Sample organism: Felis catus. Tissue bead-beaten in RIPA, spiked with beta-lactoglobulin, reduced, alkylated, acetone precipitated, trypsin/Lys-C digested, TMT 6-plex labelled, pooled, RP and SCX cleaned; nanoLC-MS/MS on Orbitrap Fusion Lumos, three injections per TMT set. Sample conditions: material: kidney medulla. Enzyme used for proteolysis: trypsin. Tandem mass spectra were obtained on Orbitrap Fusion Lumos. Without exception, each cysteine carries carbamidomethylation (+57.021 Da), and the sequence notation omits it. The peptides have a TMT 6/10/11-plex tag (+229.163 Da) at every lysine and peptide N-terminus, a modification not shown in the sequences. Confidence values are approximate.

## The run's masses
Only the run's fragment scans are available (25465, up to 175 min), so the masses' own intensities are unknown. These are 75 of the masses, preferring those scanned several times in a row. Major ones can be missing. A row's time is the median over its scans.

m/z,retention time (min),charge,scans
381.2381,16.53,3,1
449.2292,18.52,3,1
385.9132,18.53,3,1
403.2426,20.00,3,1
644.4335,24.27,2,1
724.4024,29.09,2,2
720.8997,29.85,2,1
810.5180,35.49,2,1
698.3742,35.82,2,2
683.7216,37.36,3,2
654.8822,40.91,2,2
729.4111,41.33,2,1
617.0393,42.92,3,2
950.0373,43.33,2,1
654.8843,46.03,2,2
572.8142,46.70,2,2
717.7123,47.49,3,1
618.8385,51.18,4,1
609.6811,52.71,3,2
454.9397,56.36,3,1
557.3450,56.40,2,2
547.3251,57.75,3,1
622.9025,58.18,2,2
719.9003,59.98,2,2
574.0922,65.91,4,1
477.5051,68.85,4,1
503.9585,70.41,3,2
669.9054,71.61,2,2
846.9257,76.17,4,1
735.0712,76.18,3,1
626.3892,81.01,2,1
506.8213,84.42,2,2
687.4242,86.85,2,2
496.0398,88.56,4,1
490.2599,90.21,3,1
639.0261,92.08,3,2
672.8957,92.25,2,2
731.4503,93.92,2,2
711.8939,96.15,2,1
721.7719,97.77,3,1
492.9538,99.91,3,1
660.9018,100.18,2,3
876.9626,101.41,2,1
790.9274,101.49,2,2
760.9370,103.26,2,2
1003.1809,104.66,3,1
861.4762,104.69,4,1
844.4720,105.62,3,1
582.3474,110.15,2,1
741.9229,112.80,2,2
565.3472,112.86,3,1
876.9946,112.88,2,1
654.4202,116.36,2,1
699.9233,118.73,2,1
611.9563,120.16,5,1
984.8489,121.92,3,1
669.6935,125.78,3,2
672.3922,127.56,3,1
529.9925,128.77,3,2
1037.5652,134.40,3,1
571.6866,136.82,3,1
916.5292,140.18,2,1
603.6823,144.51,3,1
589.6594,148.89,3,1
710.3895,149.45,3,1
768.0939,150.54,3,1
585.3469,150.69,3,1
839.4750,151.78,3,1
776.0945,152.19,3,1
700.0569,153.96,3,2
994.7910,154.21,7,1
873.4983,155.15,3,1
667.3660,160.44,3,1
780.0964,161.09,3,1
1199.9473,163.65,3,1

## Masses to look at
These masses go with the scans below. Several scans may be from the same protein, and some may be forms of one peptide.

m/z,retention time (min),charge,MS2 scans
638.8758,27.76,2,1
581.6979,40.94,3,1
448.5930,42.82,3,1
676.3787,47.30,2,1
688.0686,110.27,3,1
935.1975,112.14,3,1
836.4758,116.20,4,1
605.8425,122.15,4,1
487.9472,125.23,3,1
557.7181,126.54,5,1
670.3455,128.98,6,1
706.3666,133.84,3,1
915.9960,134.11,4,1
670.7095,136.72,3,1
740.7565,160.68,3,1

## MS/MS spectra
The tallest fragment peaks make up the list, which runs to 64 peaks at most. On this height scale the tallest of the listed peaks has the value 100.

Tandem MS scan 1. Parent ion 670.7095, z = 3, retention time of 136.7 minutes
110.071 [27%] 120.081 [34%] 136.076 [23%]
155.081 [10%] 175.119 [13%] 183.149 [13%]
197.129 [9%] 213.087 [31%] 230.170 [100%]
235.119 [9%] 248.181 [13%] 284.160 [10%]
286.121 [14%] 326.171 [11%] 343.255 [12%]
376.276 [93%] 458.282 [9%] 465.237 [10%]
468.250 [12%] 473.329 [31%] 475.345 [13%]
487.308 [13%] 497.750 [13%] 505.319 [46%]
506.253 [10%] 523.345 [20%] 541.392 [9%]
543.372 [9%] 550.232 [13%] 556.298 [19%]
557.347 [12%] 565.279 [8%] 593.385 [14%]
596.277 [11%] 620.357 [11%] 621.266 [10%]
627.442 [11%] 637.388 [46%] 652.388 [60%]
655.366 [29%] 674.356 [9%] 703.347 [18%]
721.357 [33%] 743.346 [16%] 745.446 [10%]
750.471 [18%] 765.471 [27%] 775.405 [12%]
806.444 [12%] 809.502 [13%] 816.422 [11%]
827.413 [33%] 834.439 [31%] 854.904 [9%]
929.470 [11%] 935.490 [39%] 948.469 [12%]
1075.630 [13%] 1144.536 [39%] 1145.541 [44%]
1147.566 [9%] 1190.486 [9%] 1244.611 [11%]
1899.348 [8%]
Interpreted peaks: 376.276 -> y1 | 523.345 -> y2 | 637.388 -> y3 | 750.471 -> y4 | 1075.630 -> y7 | 721.357 -> b5 | 834.439 -> b6 | 935.490 -> b7 | 1147.566 -> b9 | 620.357 -> y3-NH3 | 703.347 -> b5-H2O | 806.444 -> a6 | 326.171 -> int PDL | 120.081 -> imm. F | 230.170 -> whole tag
Peptide candidates: {"STESSLTPDLLNFK": "almost certain"}
Protein: PH domain-containing protein (MPRIP, A0ABI7YER9)
Another precursor seems to contribute: YYVGDTTDVLFEK, charge 3, m/z 670.03; its peaks: 505.319 -> y2 | 556.298 -> b2 | 652.388 -> y3 | 655.366 -> b3 | 765.471 -> y4 | 827.413 -> b5 | 1144.536 -> b8

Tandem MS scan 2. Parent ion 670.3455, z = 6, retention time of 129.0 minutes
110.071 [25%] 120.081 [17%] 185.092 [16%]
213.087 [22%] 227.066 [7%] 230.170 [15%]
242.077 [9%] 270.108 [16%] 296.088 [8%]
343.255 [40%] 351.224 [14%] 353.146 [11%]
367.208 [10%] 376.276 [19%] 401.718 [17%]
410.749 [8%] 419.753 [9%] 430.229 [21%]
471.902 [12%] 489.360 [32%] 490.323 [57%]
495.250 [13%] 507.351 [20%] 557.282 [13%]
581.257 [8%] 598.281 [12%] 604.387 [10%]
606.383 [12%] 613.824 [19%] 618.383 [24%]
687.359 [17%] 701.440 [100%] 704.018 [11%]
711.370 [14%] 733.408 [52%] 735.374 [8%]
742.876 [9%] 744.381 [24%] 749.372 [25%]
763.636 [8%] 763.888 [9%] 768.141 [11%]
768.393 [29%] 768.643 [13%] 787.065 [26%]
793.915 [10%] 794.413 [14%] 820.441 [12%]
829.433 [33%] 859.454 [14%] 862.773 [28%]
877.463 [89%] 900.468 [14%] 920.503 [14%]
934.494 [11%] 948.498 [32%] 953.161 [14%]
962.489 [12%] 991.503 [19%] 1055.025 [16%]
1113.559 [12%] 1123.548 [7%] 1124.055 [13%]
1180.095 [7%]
Interpreted peaks: 376.276 -> y1 | 489.360 -> y2 | 604.387 -> y3 | 701.440 -> y4 | 351.224 -> y4^2 | 419.753 -> y5^2 | 1113.559 -> y7 | 557.282 -> y7^2 | 613.824 -> y8^2 | 687.359 -> y9^2 | 744.381 -> y10^2 | 793.915 -> y11^2 | 829.433 -> y12^2 | 962.489 -> y14^2 | 1055.025 -> y16^2 | 1123.548 -> y17^2 | 749.372 -> y17^3 | 1180.095 -> y18^2 | 787.065 -> y18^3 | 862.773 -> y20^3 | 900.468 -> y21^3 | 953.161 -> y23^3 | 991.503 -> y24^3 | 343.255 -> b1 | 490.323 -> b2 | 618.383 -> b3 | 733.408 -> b4 | 820.441 -> b5 | 877.463 -> b6 | 948.498 -> b7 | 410.749 -> y5-H2O^2 | 735.374 -> y10-H2O^2 | 859.454 -> b6-H2O | 920.503 -> a7 | 185.092 -> int PD-CO | 213.087 -> int PD | 270.108 -> int PDG | 598.281 -> int PDGTLN | 110.071 -> imm. H | 120.081 -> imm. F | 230.170 -> whole tag | 794.413 -> y11^2+i | 1124.055 -> y17^2+i
Peptide candidates: {"LFQDSGAPDGTLNIIHGQHEAVNFICDHPDIK": "almost certain"}
Protein: methylmalonate-semialdehyde dehydrogenase (CoA acylating) (ALDH6A1, A0ABI8AAA9)

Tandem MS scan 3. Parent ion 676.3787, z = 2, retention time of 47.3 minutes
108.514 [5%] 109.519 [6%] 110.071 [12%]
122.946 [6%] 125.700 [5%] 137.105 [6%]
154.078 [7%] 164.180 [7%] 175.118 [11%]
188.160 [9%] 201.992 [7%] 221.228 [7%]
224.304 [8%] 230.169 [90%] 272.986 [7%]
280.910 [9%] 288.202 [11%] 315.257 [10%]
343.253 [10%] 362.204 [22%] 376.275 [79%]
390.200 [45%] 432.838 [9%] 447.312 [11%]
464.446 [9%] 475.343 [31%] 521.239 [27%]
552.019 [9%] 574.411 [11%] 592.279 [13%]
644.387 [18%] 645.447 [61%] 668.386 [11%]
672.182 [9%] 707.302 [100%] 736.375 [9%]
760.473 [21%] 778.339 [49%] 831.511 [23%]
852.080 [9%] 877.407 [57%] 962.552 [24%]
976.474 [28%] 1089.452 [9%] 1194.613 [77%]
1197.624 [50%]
Interpreted peaks: 376.275 -> y1 | 475.343 -> y2 | 574.411 -> y3 | 645.447 -> y4 | 760.473 -> y5 | 831.511 -> y6 | 962.552 -> y7 | 390.200 -> b1 | 521.239 -> b2 | 592.279 -> b3 | 707.302 -> b4 | 778.339 -> b5 | 877.407 -> b6 | 976.474 -> b7 | 362.204 -> a1 | 230.169 -> whole tag
Peptide candidates: {"CMADAVVK": "almost certain"}
Protein: MICOS complex subunit MIC10 (A0ABI7ZIM1)

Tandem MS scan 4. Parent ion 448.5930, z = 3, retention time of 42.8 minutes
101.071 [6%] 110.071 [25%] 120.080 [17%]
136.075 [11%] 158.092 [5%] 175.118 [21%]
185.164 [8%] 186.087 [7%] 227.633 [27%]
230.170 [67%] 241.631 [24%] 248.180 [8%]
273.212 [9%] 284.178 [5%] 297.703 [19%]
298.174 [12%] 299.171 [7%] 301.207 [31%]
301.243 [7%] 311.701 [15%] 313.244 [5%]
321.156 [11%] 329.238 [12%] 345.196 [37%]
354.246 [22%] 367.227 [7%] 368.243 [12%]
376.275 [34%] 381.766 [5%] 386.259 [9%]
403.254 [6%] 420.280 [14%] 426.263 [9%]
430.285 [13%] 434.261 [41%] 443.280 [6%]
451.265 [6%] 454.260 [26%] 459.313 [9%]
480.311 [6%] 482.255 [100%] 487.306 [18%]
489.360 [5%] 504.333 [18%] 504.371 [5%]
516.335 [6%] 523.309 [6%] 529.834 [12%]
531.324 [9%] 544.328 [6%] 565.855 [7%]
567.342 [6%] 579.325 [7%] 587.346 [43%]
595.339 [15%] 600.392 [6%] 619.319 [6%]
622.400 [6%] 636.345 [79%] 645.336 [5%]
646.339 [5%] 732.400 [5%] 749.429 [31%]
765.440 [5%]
Interpreted peaks: 175.118 -> y1 | 451.265 -> y3 | 579.325 -> y4 | 636.345 -> y5 | 749.429 -> y6 | 345.196 -> b1 | 482.255 -> b2 | 241.631 -> b2^2 | 595.339 -> b3 | 298.174 -> b3^2 | 765.440 -> b5 | 158.092 -> y1-NH3 | 321.156 -> y2-NH3 | 619.319 -> y5-NH3 | 732.400 -> y6-NH3 | 454.260 -> a2 | 567.342 -> a3 | 186.087 -> int GQ | 299.171 -> int IGQ | 101.071 -> imm. Q | 110.071 -> imm. H | 136.075 -> imm. Y | 230.170 -> whole tag
Peptide candidates: {"DHLIGQLYR": "almost certain"}
Protein: Huntingtin interacting protein 1 (HIP1, A0ABI7WAI4)

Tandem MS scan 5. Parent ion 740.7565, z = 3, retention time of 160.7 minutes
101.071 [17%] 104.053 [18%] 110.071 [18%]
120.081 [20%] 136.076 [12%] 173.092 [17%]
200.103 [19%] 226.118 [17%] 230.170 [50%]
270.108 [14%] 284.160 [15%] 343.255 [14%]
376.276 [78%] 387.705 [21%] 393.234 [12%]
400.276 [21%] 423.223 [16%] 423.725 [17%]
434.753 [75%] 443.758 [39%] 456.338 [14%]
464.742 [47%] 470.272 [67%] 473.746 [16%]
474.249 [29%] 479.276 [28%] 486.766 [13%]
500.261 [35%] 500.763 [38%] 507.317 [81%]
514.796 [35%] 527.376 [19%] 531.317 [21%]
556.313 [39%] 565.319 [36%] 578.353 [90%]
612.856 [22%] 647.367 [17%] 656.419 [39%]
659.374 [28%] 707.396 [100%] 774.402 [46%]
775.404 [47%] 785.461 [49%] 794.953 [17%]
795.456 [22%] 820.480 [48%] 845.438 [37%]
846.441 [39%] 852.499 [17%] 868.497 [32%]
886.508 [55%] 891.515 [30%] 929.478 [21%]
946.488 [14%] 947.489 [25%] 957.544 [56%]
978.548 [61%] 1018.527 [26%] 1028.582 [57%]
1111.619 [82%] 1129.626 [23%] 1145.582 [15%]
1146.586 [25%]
Interpreted peaks: 376.276 -> y1 | 507.317 -> y2 | 578.353 -> y3 | 707.396 -> y4 | 820.480 -> y5 | 891.515 -> y6 | 978.548 -> y7 | 343.255 -> b1 | 456.338 -> b2 | 527.376 -> b3 | 656.419 -> b4 | 785.461 -> b5 | 886.508 -> b6 | 957.544 -> b7 | 1028.582 -> b8 | 1129.626 -> b9 | 659.374 -> y11-NH3^2 | 868.497 -> b6-H2O | 1111.619 -> b9-H2O | 173.092 -> int TA | 104.053 -> imm. M | 230.170 -> whole tag
Peptide candidates: {"LLAEETAATISAIEAMK": "almost certain"}
Protein: PH domain-containing protein (MPRIP, A0ABI7YER9)

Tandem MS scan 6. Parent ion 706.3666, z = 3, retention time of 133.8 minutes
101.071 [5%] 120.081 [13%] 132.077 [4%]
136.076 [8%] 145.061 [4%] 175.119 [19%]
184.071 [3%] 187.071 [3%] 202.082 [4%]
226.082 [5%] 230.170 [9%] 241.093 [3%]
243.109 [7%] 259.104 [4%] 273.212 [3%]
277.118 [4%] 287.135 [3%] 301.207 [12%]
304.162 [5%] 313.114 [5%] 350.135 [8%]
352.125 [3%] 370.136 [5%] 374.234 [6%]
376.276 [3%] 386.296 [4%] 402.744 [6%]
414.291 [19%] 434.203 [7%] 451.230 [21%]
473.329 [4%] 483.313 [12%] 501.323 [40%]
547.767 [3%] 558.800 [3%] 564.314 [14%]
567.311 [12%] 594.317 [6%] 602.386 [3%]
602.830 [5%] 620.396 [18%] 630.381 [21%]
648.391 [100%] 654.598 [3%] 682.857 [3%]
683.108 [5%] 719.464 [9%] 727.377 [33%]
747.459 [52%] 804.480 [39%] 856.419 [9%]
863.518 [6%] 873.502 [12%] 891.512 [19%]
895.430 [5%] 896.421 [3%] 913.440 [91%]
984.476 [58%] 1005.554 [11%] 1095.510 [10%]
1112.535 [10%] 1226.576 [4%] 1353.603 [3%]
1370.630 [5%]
Interpreted peaks: 175.119 -> y1 | 304.162 -> y2 | 451.230 -> y3 | 564.314 -> y4 | 727.377 -> y5 | 856.419 -> y6 | 913.440 -> y7 | 984.476 -> y8 | 1112.535 -> y9 | 1226.576 -> y10 | 1370.630 -> y12 | 301.207 -> b1 | 414.291 -> b2 | 501.323 -> b3 | 648.391 -> b4 | 747.459 -> b5 | 804.480 -> b6 | 891.512 -> b7 | 1005.554 -> b8 | 287.135 -> y2-NH3 | 434.203 -> y3-NH3 | 895.430 -> y7-H2O | 896.421 -> y7-NH3 | 1095.510 -> y9-NH3 | 547.767 -> y9-H2O^2 | 1353.603 -> y12-NH3 | 483.313 -> b3-H2O | 630.381 -> b4-H2O | 873.502 -> b7-H2O | 273.212 -> a1 | 386.296 -> a2 | 473.329 -> a3 | 620.396 -> a4 | 719.464 -> a5 | 863.518 -> a7 | 145.061 -> int GS | 184.071 -> int SN-H2O | 187.071 -> int GE | 202.082 -> int SN | 241.093 -> int GSN-H2O | 243.109 -> int NQ | 259.104 -> int GSN | 277.118 -> int FE | 350.135 -> int GEY | 101.071 -> imm. Q | 120.081 -> imm. F | 136.076 -> imm. Y | 230.170 -> whole tag
Peptide candidates: {"AISFVGSNQAGEYIFER": "almost certain"}
Protein: methylmalonate-semialdehyde dehydrogenase (CoA acylating) (ALDH6A1, A0ABI8AAA9)

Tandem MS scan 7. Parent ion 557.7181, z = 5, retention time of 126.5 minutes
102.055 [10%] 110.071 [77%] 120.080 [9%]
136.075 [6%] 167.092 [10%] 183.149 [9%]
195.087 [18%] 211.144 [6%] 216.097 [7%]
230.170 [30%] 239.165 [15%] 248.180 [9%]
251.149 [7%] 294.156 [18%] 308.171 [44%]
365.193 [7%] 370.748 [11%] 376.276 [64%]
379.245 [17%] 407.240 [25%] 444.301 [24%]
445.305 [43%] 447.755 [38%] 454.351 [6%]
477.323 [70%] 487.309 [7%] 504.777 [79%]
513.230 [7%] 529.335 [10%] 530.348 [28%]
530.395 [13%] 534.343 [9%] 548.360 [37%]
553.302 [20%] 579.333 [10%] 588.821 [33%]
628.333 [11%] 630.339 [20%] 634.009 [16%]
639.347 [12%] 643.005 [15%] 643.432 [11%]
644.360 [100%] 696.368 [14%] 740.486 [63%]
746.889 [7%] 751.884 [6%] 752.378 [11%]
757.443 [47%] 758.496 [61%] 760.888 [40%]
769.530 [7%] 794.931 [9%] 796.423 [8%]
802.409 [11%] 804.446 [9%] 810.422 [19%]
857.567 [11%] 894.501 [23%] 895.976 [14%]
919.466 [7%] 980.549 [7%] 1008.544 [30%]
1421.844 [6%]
Interpreted peaks: 376.276 -> y1 | 477.323 -> y2 | 239.165 -> y2^2 | 548.360 -> y3 | 758.496 -> y5 | 857.567 -> y6 | 529.335 -> b2 | 644.360 -> b3 | 757.443 -> b4 | 894.501 -> b5 | 447.755 -> b5^2 | 1008.544 -> b6 | 504.777 -> b6^2 | 553.302 -> b7^2 | 588.821 -> b8^2 | 639.347 -> b9^2 | 696.368 -> b10^2 | 760.888 -> b11^2 | 810.422 -> b12^2 | 643.005 -> b15^3 | 530.348 -> y3-H2O | 643.432 -> y4-H2O | 740.486 -> y5-H2O | 370.748 -> y5-H2O^2 | 630.339 -> b9-H2O^2 | 751.884 -> b11-H2O^2 | 752.378 -> b11-NH3^2 | 980.549 -> a6 | 167.092 -> int GH-CO | 183.149 -> int PL-CO | 195.087 -> int GH | 211.144 -> int PL | 216.097 -> int TN | 251.149 -> int IH | 294.156 -> int GHV | 308.171 -> int IGH | 365.193 -> int IHN | 407.240 -> int VIGH | 513.230 -> int PATNE | 102.055 -> imm. E | 110.071 -> imm. H | 230.170 -> whole tag
Peptide candidates: {"WIDIHNPATNEVIGHVPLATK picked at isotope +1": "almost certain"}
Protein: methylmalonate-semialdehyde dehydrogenase (CoA acylating) (ALDH6A1, A0ABI8AAA9)

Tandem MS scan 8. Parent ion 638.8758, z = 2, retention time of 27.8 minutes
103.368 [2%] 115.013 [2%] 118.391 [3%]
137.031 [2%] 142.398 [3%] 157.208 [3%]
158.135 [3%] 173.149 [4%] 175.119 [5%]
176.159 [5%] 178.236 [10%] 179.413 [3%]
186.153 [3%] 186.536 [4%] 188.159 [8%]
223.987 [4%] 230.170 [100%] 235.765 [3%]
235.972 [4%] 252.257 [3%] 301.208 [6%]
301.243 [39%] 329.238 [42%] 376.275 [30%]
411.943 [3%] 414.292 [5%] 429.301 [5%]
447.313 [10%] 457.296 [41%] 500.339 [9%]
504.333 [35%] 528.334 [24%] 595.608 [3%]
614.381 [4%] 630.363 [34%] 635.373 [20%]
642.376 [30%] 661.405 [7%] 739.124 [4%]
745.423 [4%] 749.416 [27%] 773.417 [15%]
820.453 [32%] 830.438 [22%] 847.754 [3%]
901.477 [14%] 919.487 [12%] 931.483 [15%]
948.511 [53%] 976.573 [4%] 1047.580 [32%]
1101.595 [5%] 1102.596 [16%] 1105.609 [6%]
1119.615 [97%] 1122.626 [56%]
Interpreted peaks: 376.275 -> y1 | 447.313 -> y2 | 504.333 -> y3 | 635.373 -> y4 | 749.416 -> y5 | 820.453 -> y6 | 948.511 -> y7 | 329.238 -> b1 | 457.296 -> b2 | 528.334 -> b3 | 642.376 -> b4 | 773.417 -> b5 | 830.438 -> b6 | 901.477 -> b7 | 931.483 -> y7-NH3 | 301.243 -> a1 | 429.301 -> a2 | 500.339 -> a3 | 614.381 -> a4 | 745.423 -> a5 | 630.363 -> p-NH3^2 | 230.170 -> whole tag
Peptide candidates: {"VQANMGAK": "almost certain"}
Protein: methylmalonate-semialdehyde dehydrogenase (CoA acylating) (ALDH6A1, A0ABI8AAA9)

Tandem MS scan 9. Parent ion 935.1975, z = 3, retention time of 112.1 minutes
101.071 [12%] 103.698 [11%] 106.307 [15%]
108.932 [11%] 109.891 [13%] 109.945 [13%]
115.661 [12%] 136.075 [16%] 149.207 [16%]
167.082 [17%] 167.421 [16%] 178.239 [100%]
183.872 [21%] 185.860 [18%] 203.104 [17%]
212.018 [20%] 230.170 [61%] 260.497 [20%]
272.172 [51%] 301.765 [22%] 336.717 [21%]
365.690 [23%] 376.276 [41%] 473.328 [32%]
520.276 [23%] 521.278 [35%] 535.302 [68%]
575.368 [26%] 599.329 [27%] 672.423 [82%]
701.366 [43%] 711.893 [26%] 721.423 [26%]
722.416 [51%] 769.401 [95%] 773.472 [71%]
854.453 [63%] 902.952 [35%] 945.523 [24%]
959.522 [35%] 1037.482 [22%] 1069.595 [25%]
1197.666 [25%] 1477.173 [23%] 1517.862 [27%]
Interpreted peaks: 376.276 -> y1 | 575.368 -> y3 | 672.423 -> y4 | 336.717 -> y4^2 | 773.472 -> y5 | 1069.595 -> b8 | 535.302 -> b8^2 | 599.329 -> b9^2 | 711.893 -> b12^2 | 769.401 -> b13^2 | 854.453 -> b15^2 | 959.522 -> b17^2 | 101.071 -> imm. Q | 230.170 -> whole tag
Peptide candidates: {"NLRVNAGDQPGADLGPLITPQAK": "highly likely"}
Protein: methylmalonate-semialdehyde dehydrogenase (CoA acylating) (ALDH6A1, A0ABI8AAA9)

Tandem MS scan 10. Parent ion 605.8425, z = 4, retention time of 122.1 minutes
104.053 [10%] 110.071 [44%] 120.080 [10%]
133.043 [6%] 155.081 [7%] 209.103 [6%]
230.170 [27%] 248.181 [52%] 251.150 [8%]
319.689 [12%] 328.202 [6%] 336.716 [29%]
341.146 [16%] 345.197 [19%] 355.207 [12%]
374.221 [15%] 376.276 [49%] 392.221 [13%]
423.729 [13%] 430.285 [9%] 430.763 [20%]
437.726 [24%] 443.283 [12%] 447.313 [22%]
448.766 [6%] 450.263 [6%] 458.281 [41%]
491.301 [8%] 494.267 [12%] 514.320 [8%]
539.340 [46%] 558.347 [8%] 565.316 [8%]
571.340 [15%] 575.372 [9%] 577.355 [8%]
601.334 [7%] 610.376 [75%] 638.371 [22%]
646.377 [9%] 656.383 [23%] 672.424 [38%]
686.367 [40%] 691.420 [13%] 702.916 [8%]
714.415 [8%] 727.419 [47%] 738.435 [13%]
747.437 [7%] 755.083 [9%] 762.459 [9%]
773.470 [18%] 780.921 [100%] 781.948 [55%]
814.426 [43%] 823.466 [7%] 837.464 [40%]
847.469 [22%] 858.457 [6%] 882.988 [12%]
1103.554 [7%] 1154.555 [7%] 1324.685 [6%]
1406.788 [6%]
Relative to scan 9, the neutral mass is about 383.23 Da lighter. Recurring here: that scan's y1, y3, y4, y4^2 and y5. Moved by the same mass: scan 9's b8 to 686.367 (b5 here).
Interpreted peaks: 376.276 -> y1 | 447.313 -> y2 | 575.372 -> y3 | 672.424 -> y4 | 336.716 -> y4^2 | 773.470 -> y5 | 577.355 -> y9^2 | 691.420 -> y11^2 | 443.283 -> b2 | 514.320 -> b3 | 571.340 -> b4 | 686.367 -> b5 | 814.426 -> b6 | 1154.555 -> b10 | 430.285 -> y2-NH3 | 558.347 -> y3-NH3 | 328.202 -> y4-NH3^2 | 341.146 -> int DQP | 230.170 -> whole tag
Peptide candidates: {"VNAGDQPGADLGPLITPQAK": "almost certain"}
Protein: methylmalonate-semialdehyde dehydrogenase (CoA acylating) (ALDH6A1, A0ABI8AAA9)

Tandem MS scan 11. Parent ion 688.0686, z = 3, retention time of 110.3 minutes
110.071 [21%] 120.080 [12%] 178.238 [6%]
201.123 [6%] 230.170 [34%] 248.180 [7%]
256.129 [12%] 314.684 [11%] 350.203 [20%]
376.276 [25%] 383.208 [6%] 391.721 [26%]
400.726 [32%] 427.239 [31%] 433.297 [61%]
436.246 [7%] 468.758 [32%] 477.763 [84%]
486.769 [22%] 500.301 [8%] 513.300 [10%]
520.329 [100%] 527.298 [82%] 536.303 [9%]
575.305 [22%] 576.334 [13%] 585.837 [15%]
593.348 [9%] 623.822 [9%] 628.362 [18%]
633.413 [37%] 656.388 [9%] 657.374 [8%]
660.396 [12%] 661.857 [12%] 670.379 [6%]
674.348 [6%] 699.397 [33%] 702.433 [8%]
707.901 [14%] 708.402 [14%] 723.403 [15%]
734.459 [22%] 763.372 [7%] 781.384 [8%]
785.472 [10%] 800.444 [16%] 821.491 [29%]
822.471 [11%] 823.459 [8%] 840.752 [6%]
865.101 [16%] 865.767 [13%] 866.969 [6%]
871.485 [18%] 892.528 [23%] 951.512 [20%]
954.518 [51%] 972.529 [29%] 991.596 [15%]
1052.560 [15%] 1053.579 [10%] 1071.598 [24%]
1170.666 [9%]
Interpreted peaks: 376.276 -> y1 | 433.297 -> y2 | 520.329 -> y3 | 633.413 -> y4 | 734.459 -> y5 | 821.491 -> y6 | 892.528 -> y7 | 991.596 -> y8 | 500.301 -> b3 | 628.362 -> b4 | 699.397 -> b5 | 800.444 -> b6 | 871.485 -> b7 | 972.529 -> b8 | 1071.598 -> b9 | 1170.666 -> b10 | 954.518 -> b8-H2O | 1053.579 -> b9-H2O | 201.123 -> int TV | 230.170 -> whole tag
Peptide candidates: {"GVNQATATVVASTISGK": "almost certain"}
Protein: Huntingtin interacting protein 1 (HIP1, A0ABI7WAI4)

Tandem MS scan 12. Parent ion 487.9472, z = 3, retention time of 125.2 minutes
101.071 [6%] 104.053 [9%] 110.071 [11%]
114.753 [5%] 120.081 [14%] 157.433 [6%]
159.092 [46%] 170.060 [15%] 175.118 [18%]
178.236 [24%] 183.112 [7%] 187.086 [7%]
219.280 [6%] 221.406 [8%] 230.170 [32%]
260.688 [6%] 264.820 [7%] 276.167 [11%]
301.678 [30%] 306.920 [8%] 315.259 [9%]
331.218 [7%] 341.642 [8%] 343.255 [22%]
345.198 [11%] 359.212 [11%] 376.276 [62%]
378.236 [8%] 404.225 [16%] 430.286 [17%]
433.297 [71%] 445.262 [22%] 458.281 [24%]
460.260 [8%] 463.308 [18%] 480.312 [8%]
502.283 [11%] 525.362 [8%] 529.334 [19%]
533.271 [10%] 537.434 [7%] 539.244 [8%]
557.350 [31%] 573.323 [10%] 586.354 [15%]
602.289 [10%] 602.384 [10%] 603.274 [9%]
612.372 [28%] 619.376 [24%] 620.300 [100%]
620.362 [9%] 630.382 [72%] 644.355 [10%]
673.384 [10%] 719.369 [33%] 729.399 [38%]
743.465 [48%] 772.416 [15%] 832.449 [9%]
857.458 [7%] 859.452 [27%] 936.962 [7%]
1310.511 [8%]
Interpreted peaks: 175.118 -> y1 | 276.167 -> y2 | 404.225 -> y3 | 533.271 -> y4 | 620.300 -> y5 | 719.369 -> y6 | 832.449 -> y7 | 343.255 -> b1 | 529.334 -> b2 | 630.382 -> b3 | 743.465 -> b4 | 602.289 -> y5-H2O | 603.274 -> y5-NH3 | 612.372 -> b3-H2O | 315.259 -> a1 | 602.384 -> a3 | 101.071 -> imm. Q | 159.092 -> imm. W | 230.170 -> whole tag
Peptide candidates: {"LWTLVSEQTR": "almost certain"}
Protein: Large ribosomal subunit protein uL15 (RPL27A, A0ABI7XEA1)

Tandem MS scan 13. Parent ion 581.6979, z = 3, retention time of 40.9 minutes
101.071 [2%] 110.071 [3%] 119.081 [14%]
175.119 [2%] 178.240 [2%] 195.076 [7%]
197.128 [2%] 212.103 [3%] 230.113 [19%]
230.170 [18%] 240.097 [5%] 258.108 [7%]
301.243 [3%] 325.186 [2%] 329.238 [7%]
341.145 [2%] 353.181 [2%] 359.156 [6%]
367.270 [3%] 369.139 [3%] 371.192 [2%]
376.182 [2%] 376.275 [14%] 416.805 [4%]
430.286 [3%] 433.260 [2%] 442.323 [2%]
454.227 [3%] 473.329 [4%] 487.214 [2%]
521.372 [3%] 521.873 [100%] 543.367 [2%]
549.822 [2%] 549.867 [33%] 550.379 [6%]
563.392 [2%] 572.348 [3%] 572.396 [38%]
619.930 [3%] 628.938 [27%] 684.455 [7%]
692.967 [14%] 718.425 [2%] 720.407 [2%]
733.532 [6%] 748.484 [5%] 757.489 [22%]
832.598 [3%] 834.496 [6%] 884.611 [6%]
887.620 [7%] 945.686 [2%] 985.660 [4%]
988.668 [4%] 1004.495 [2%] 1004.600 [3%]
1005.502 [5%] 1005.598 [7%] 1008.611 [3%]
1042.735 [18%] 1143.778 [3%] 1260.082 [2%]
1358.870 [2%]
Interpreted peaks: no ion series assigned
Peptide candidates: no reliable match

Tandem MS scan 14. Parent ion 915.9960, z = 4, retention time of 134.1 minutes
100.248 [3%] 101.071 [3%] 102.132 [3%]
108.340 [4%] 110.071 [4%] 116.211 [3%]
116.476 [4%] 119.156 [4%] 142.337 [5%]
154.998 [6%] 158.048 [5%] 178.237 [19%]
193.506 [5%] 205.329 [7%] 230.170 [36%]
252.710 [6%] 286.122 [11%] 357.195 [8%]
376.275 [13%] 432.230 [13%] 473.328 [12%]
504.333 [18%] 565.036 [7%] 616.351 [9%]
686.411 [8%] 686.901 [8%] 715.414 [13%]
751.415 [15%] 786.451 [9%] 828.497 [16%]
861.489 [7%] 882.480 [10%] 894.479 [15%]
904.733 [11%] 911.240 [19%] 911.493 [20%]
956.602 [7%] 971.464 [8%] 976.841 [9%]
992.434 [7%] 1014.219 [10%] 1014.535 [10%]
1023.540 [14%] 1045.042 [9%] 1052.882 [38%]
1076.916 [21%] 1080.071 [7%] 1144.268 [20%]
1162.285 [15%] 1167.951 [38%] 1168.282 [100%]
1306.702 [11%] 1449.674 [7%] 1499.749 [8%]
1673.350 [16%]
Interpreted peaks: 376.275 -> y1 | 504.333 -> y2 | 861.489 -> y5 | 686.411 -> y9^2 | 786.451 -> y11^2 | 1023.540 -> y15^2 | 1080.071 -> y16^2 | 882.480 -> y18^3 | 1014.219 -> y22^3 | 1076.916 -> y24^3 | 432.230 -> b2 | 686.901 -> b9^2 | 751.415 -> b10^2 | 1045.042 -> b15^2 | 976.841 -> b22^3 | 1014.535 -> b23^3 | 1052.882 -> b24^3 | 715.414 -> y4-NH3 | 911.240 -> p-H2O^4 | 911.493 -> p-NH3^4 | 101.071 -> imm. Q | 230.170 -> whole tag
Peptide candidates: {"SDTSGPQIKELTDEEAERLQLEIDQK picked at isotope +1": "almost certain"}
Protein: Nuclear migration protein nudC (NUDC, A0ABI8A7A7)

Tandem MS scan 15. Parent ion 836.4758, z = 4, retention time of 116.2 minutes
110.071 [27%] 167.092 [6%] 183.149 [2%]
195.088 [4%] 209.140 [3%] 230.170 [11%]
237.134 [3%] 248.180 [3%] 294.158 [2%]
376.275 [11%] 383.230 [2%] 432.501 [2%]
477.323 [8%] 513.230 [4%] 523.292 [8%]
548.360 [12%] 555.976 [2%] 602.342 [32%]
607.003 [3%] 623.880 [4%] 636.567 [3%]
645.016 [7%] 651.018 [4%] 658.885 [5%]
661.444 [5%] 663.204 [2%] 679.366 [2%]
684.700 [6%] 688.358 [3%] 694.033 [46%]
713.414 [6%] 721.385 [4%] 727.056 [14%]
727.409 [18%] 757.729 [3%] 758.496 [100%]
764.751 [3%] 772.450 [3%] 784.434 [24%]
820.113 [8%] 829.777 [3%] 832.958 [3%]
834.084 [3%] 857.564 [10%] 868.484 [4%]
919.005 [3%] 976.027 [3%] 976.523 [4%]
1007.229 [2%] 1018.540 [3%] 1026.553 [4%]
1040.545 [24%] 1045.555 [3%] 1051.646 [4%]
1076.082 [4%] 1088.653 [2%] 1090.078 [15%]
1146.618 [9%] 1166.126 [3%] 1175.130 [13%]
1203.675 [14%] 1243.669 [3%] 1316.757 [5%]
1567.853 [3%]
Interpreted peaks: 376.275 -> y1 | 477.323 -> y2 | 548.360 -> y3 | 661.444 -> y4 | 758.496 -> y5 | 857.564 -> y6 | 1051.646 -> y8 | 1088.653 -> b5 | 1203.675 -> b6 | 602.342 -> b6^2 | 1316.757 -> b7 | 658.885 -> b7^2 | 727.409 -> b8^2 | 1567.853 -> b9 | 784.434 -> b9^2 | 523.292 -> b9^3 | 832.958 -> b10^2 | 868.484 -> b11^2 | 919.005 -> b12^2 | 976.027 -> b13^2 | 651.018 -> b13^3 | 1040.545 -> b14^2 | 694.033 -> b14^3 | 1090.078 -> b15^2 | 727.056 -> b15^3 | 1146.618 -> b16^2 | 764.751 -> b16^3 | 1175.130 -> b17^2 | 1243.669 -> b18^2 | 1166.126 -> b17-H2O^2 | 167.092 -> int GH-CO | 195.088 -> int GH | 209.140 -> int HV-CO | 237.134 -> int HV | 294.158 -> int GHV | 383.230 -> int PLAT | 513.230 -> int PATNE | 772.450 -> int DKWI | 110.071 -> imm. H | 230.170 -> whole tag | 976.523 -> b13^2+i
Peptide candidates: {"SDKWIDIHNPATNEVIGHVPLATK": "almost certain"}
Protein: methylmalonate-semialdehyde dehydrogenase (CoA acylating) (ALDH6A1, A0ABI8AAA9)

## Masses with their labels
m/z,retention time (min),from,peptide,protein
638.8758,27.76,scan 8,VQANMGAK,ALDH6A1
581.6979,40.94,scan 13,unassigned,-
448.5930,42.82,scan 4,DHLIGQLYR,HIP1
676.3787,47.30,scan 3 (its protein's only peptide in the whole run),CMADAVVK,MICOS complex subunit MIC10 (A0ABI7ZIM1) (rests on one peptide)
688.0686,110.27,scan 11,GVNQATATVVASTISGK,HIP1
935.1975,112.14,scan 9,NLRVNAGDQPGADLGPLITPQAK,ALDH6A1
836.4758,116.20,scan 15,SDKWIDIHNPATNEVIGHVPLATK,ALDH6A1
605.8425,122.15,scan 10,VNAGDQPGADLGPLITPQAK,ALDH6A1
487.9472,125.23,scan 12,LWTLVSEQTR,RPL27A
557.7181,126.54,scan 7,WIDIHNPATNEVIGHVPLATK picked at isotope +1,ALDH6A1
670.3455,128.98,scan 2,LFQDSGAPDGTLNIIHGQHEAVNFICDHPDIK,ALDH6A1
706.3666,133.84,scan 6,AISFVGSNQAGEYIFER,ALDH6A1
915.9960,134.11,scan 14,SDTSGPQIKELTDEEAERLQLEIDQK picked at isotope +1,NUDC
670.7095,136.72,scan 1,STESSLTPDLLNFK,MPRIP
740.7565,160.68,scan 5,LLAEETAATISAIEAMK,MPRIP

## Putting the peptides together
- Scans 1 and 5: 2 peptides of PH domain-containing protein (MPRIP, A0ABI7YER9). These scans cover residues 425-438 and 2096-2112 of its 2374 residues.
- Scans 2, 6, 7, 8, 9, 10 and 15: 7 peptides of methylmalonate-semialdehyde dehydrogenase (CoA acylating) (ALDH6A1, A0ABI8AAA9). These scans cover residues 88-111, 259-307, 315-322 and 377-399 of its 570 residues.
- Scans 4 and 11: 2 peptides of Huntingtin interacting protein 1 (HIP1, A0ABI7WAI4). These scans cover residues 374-382 and 940-956 of its 1036 residues.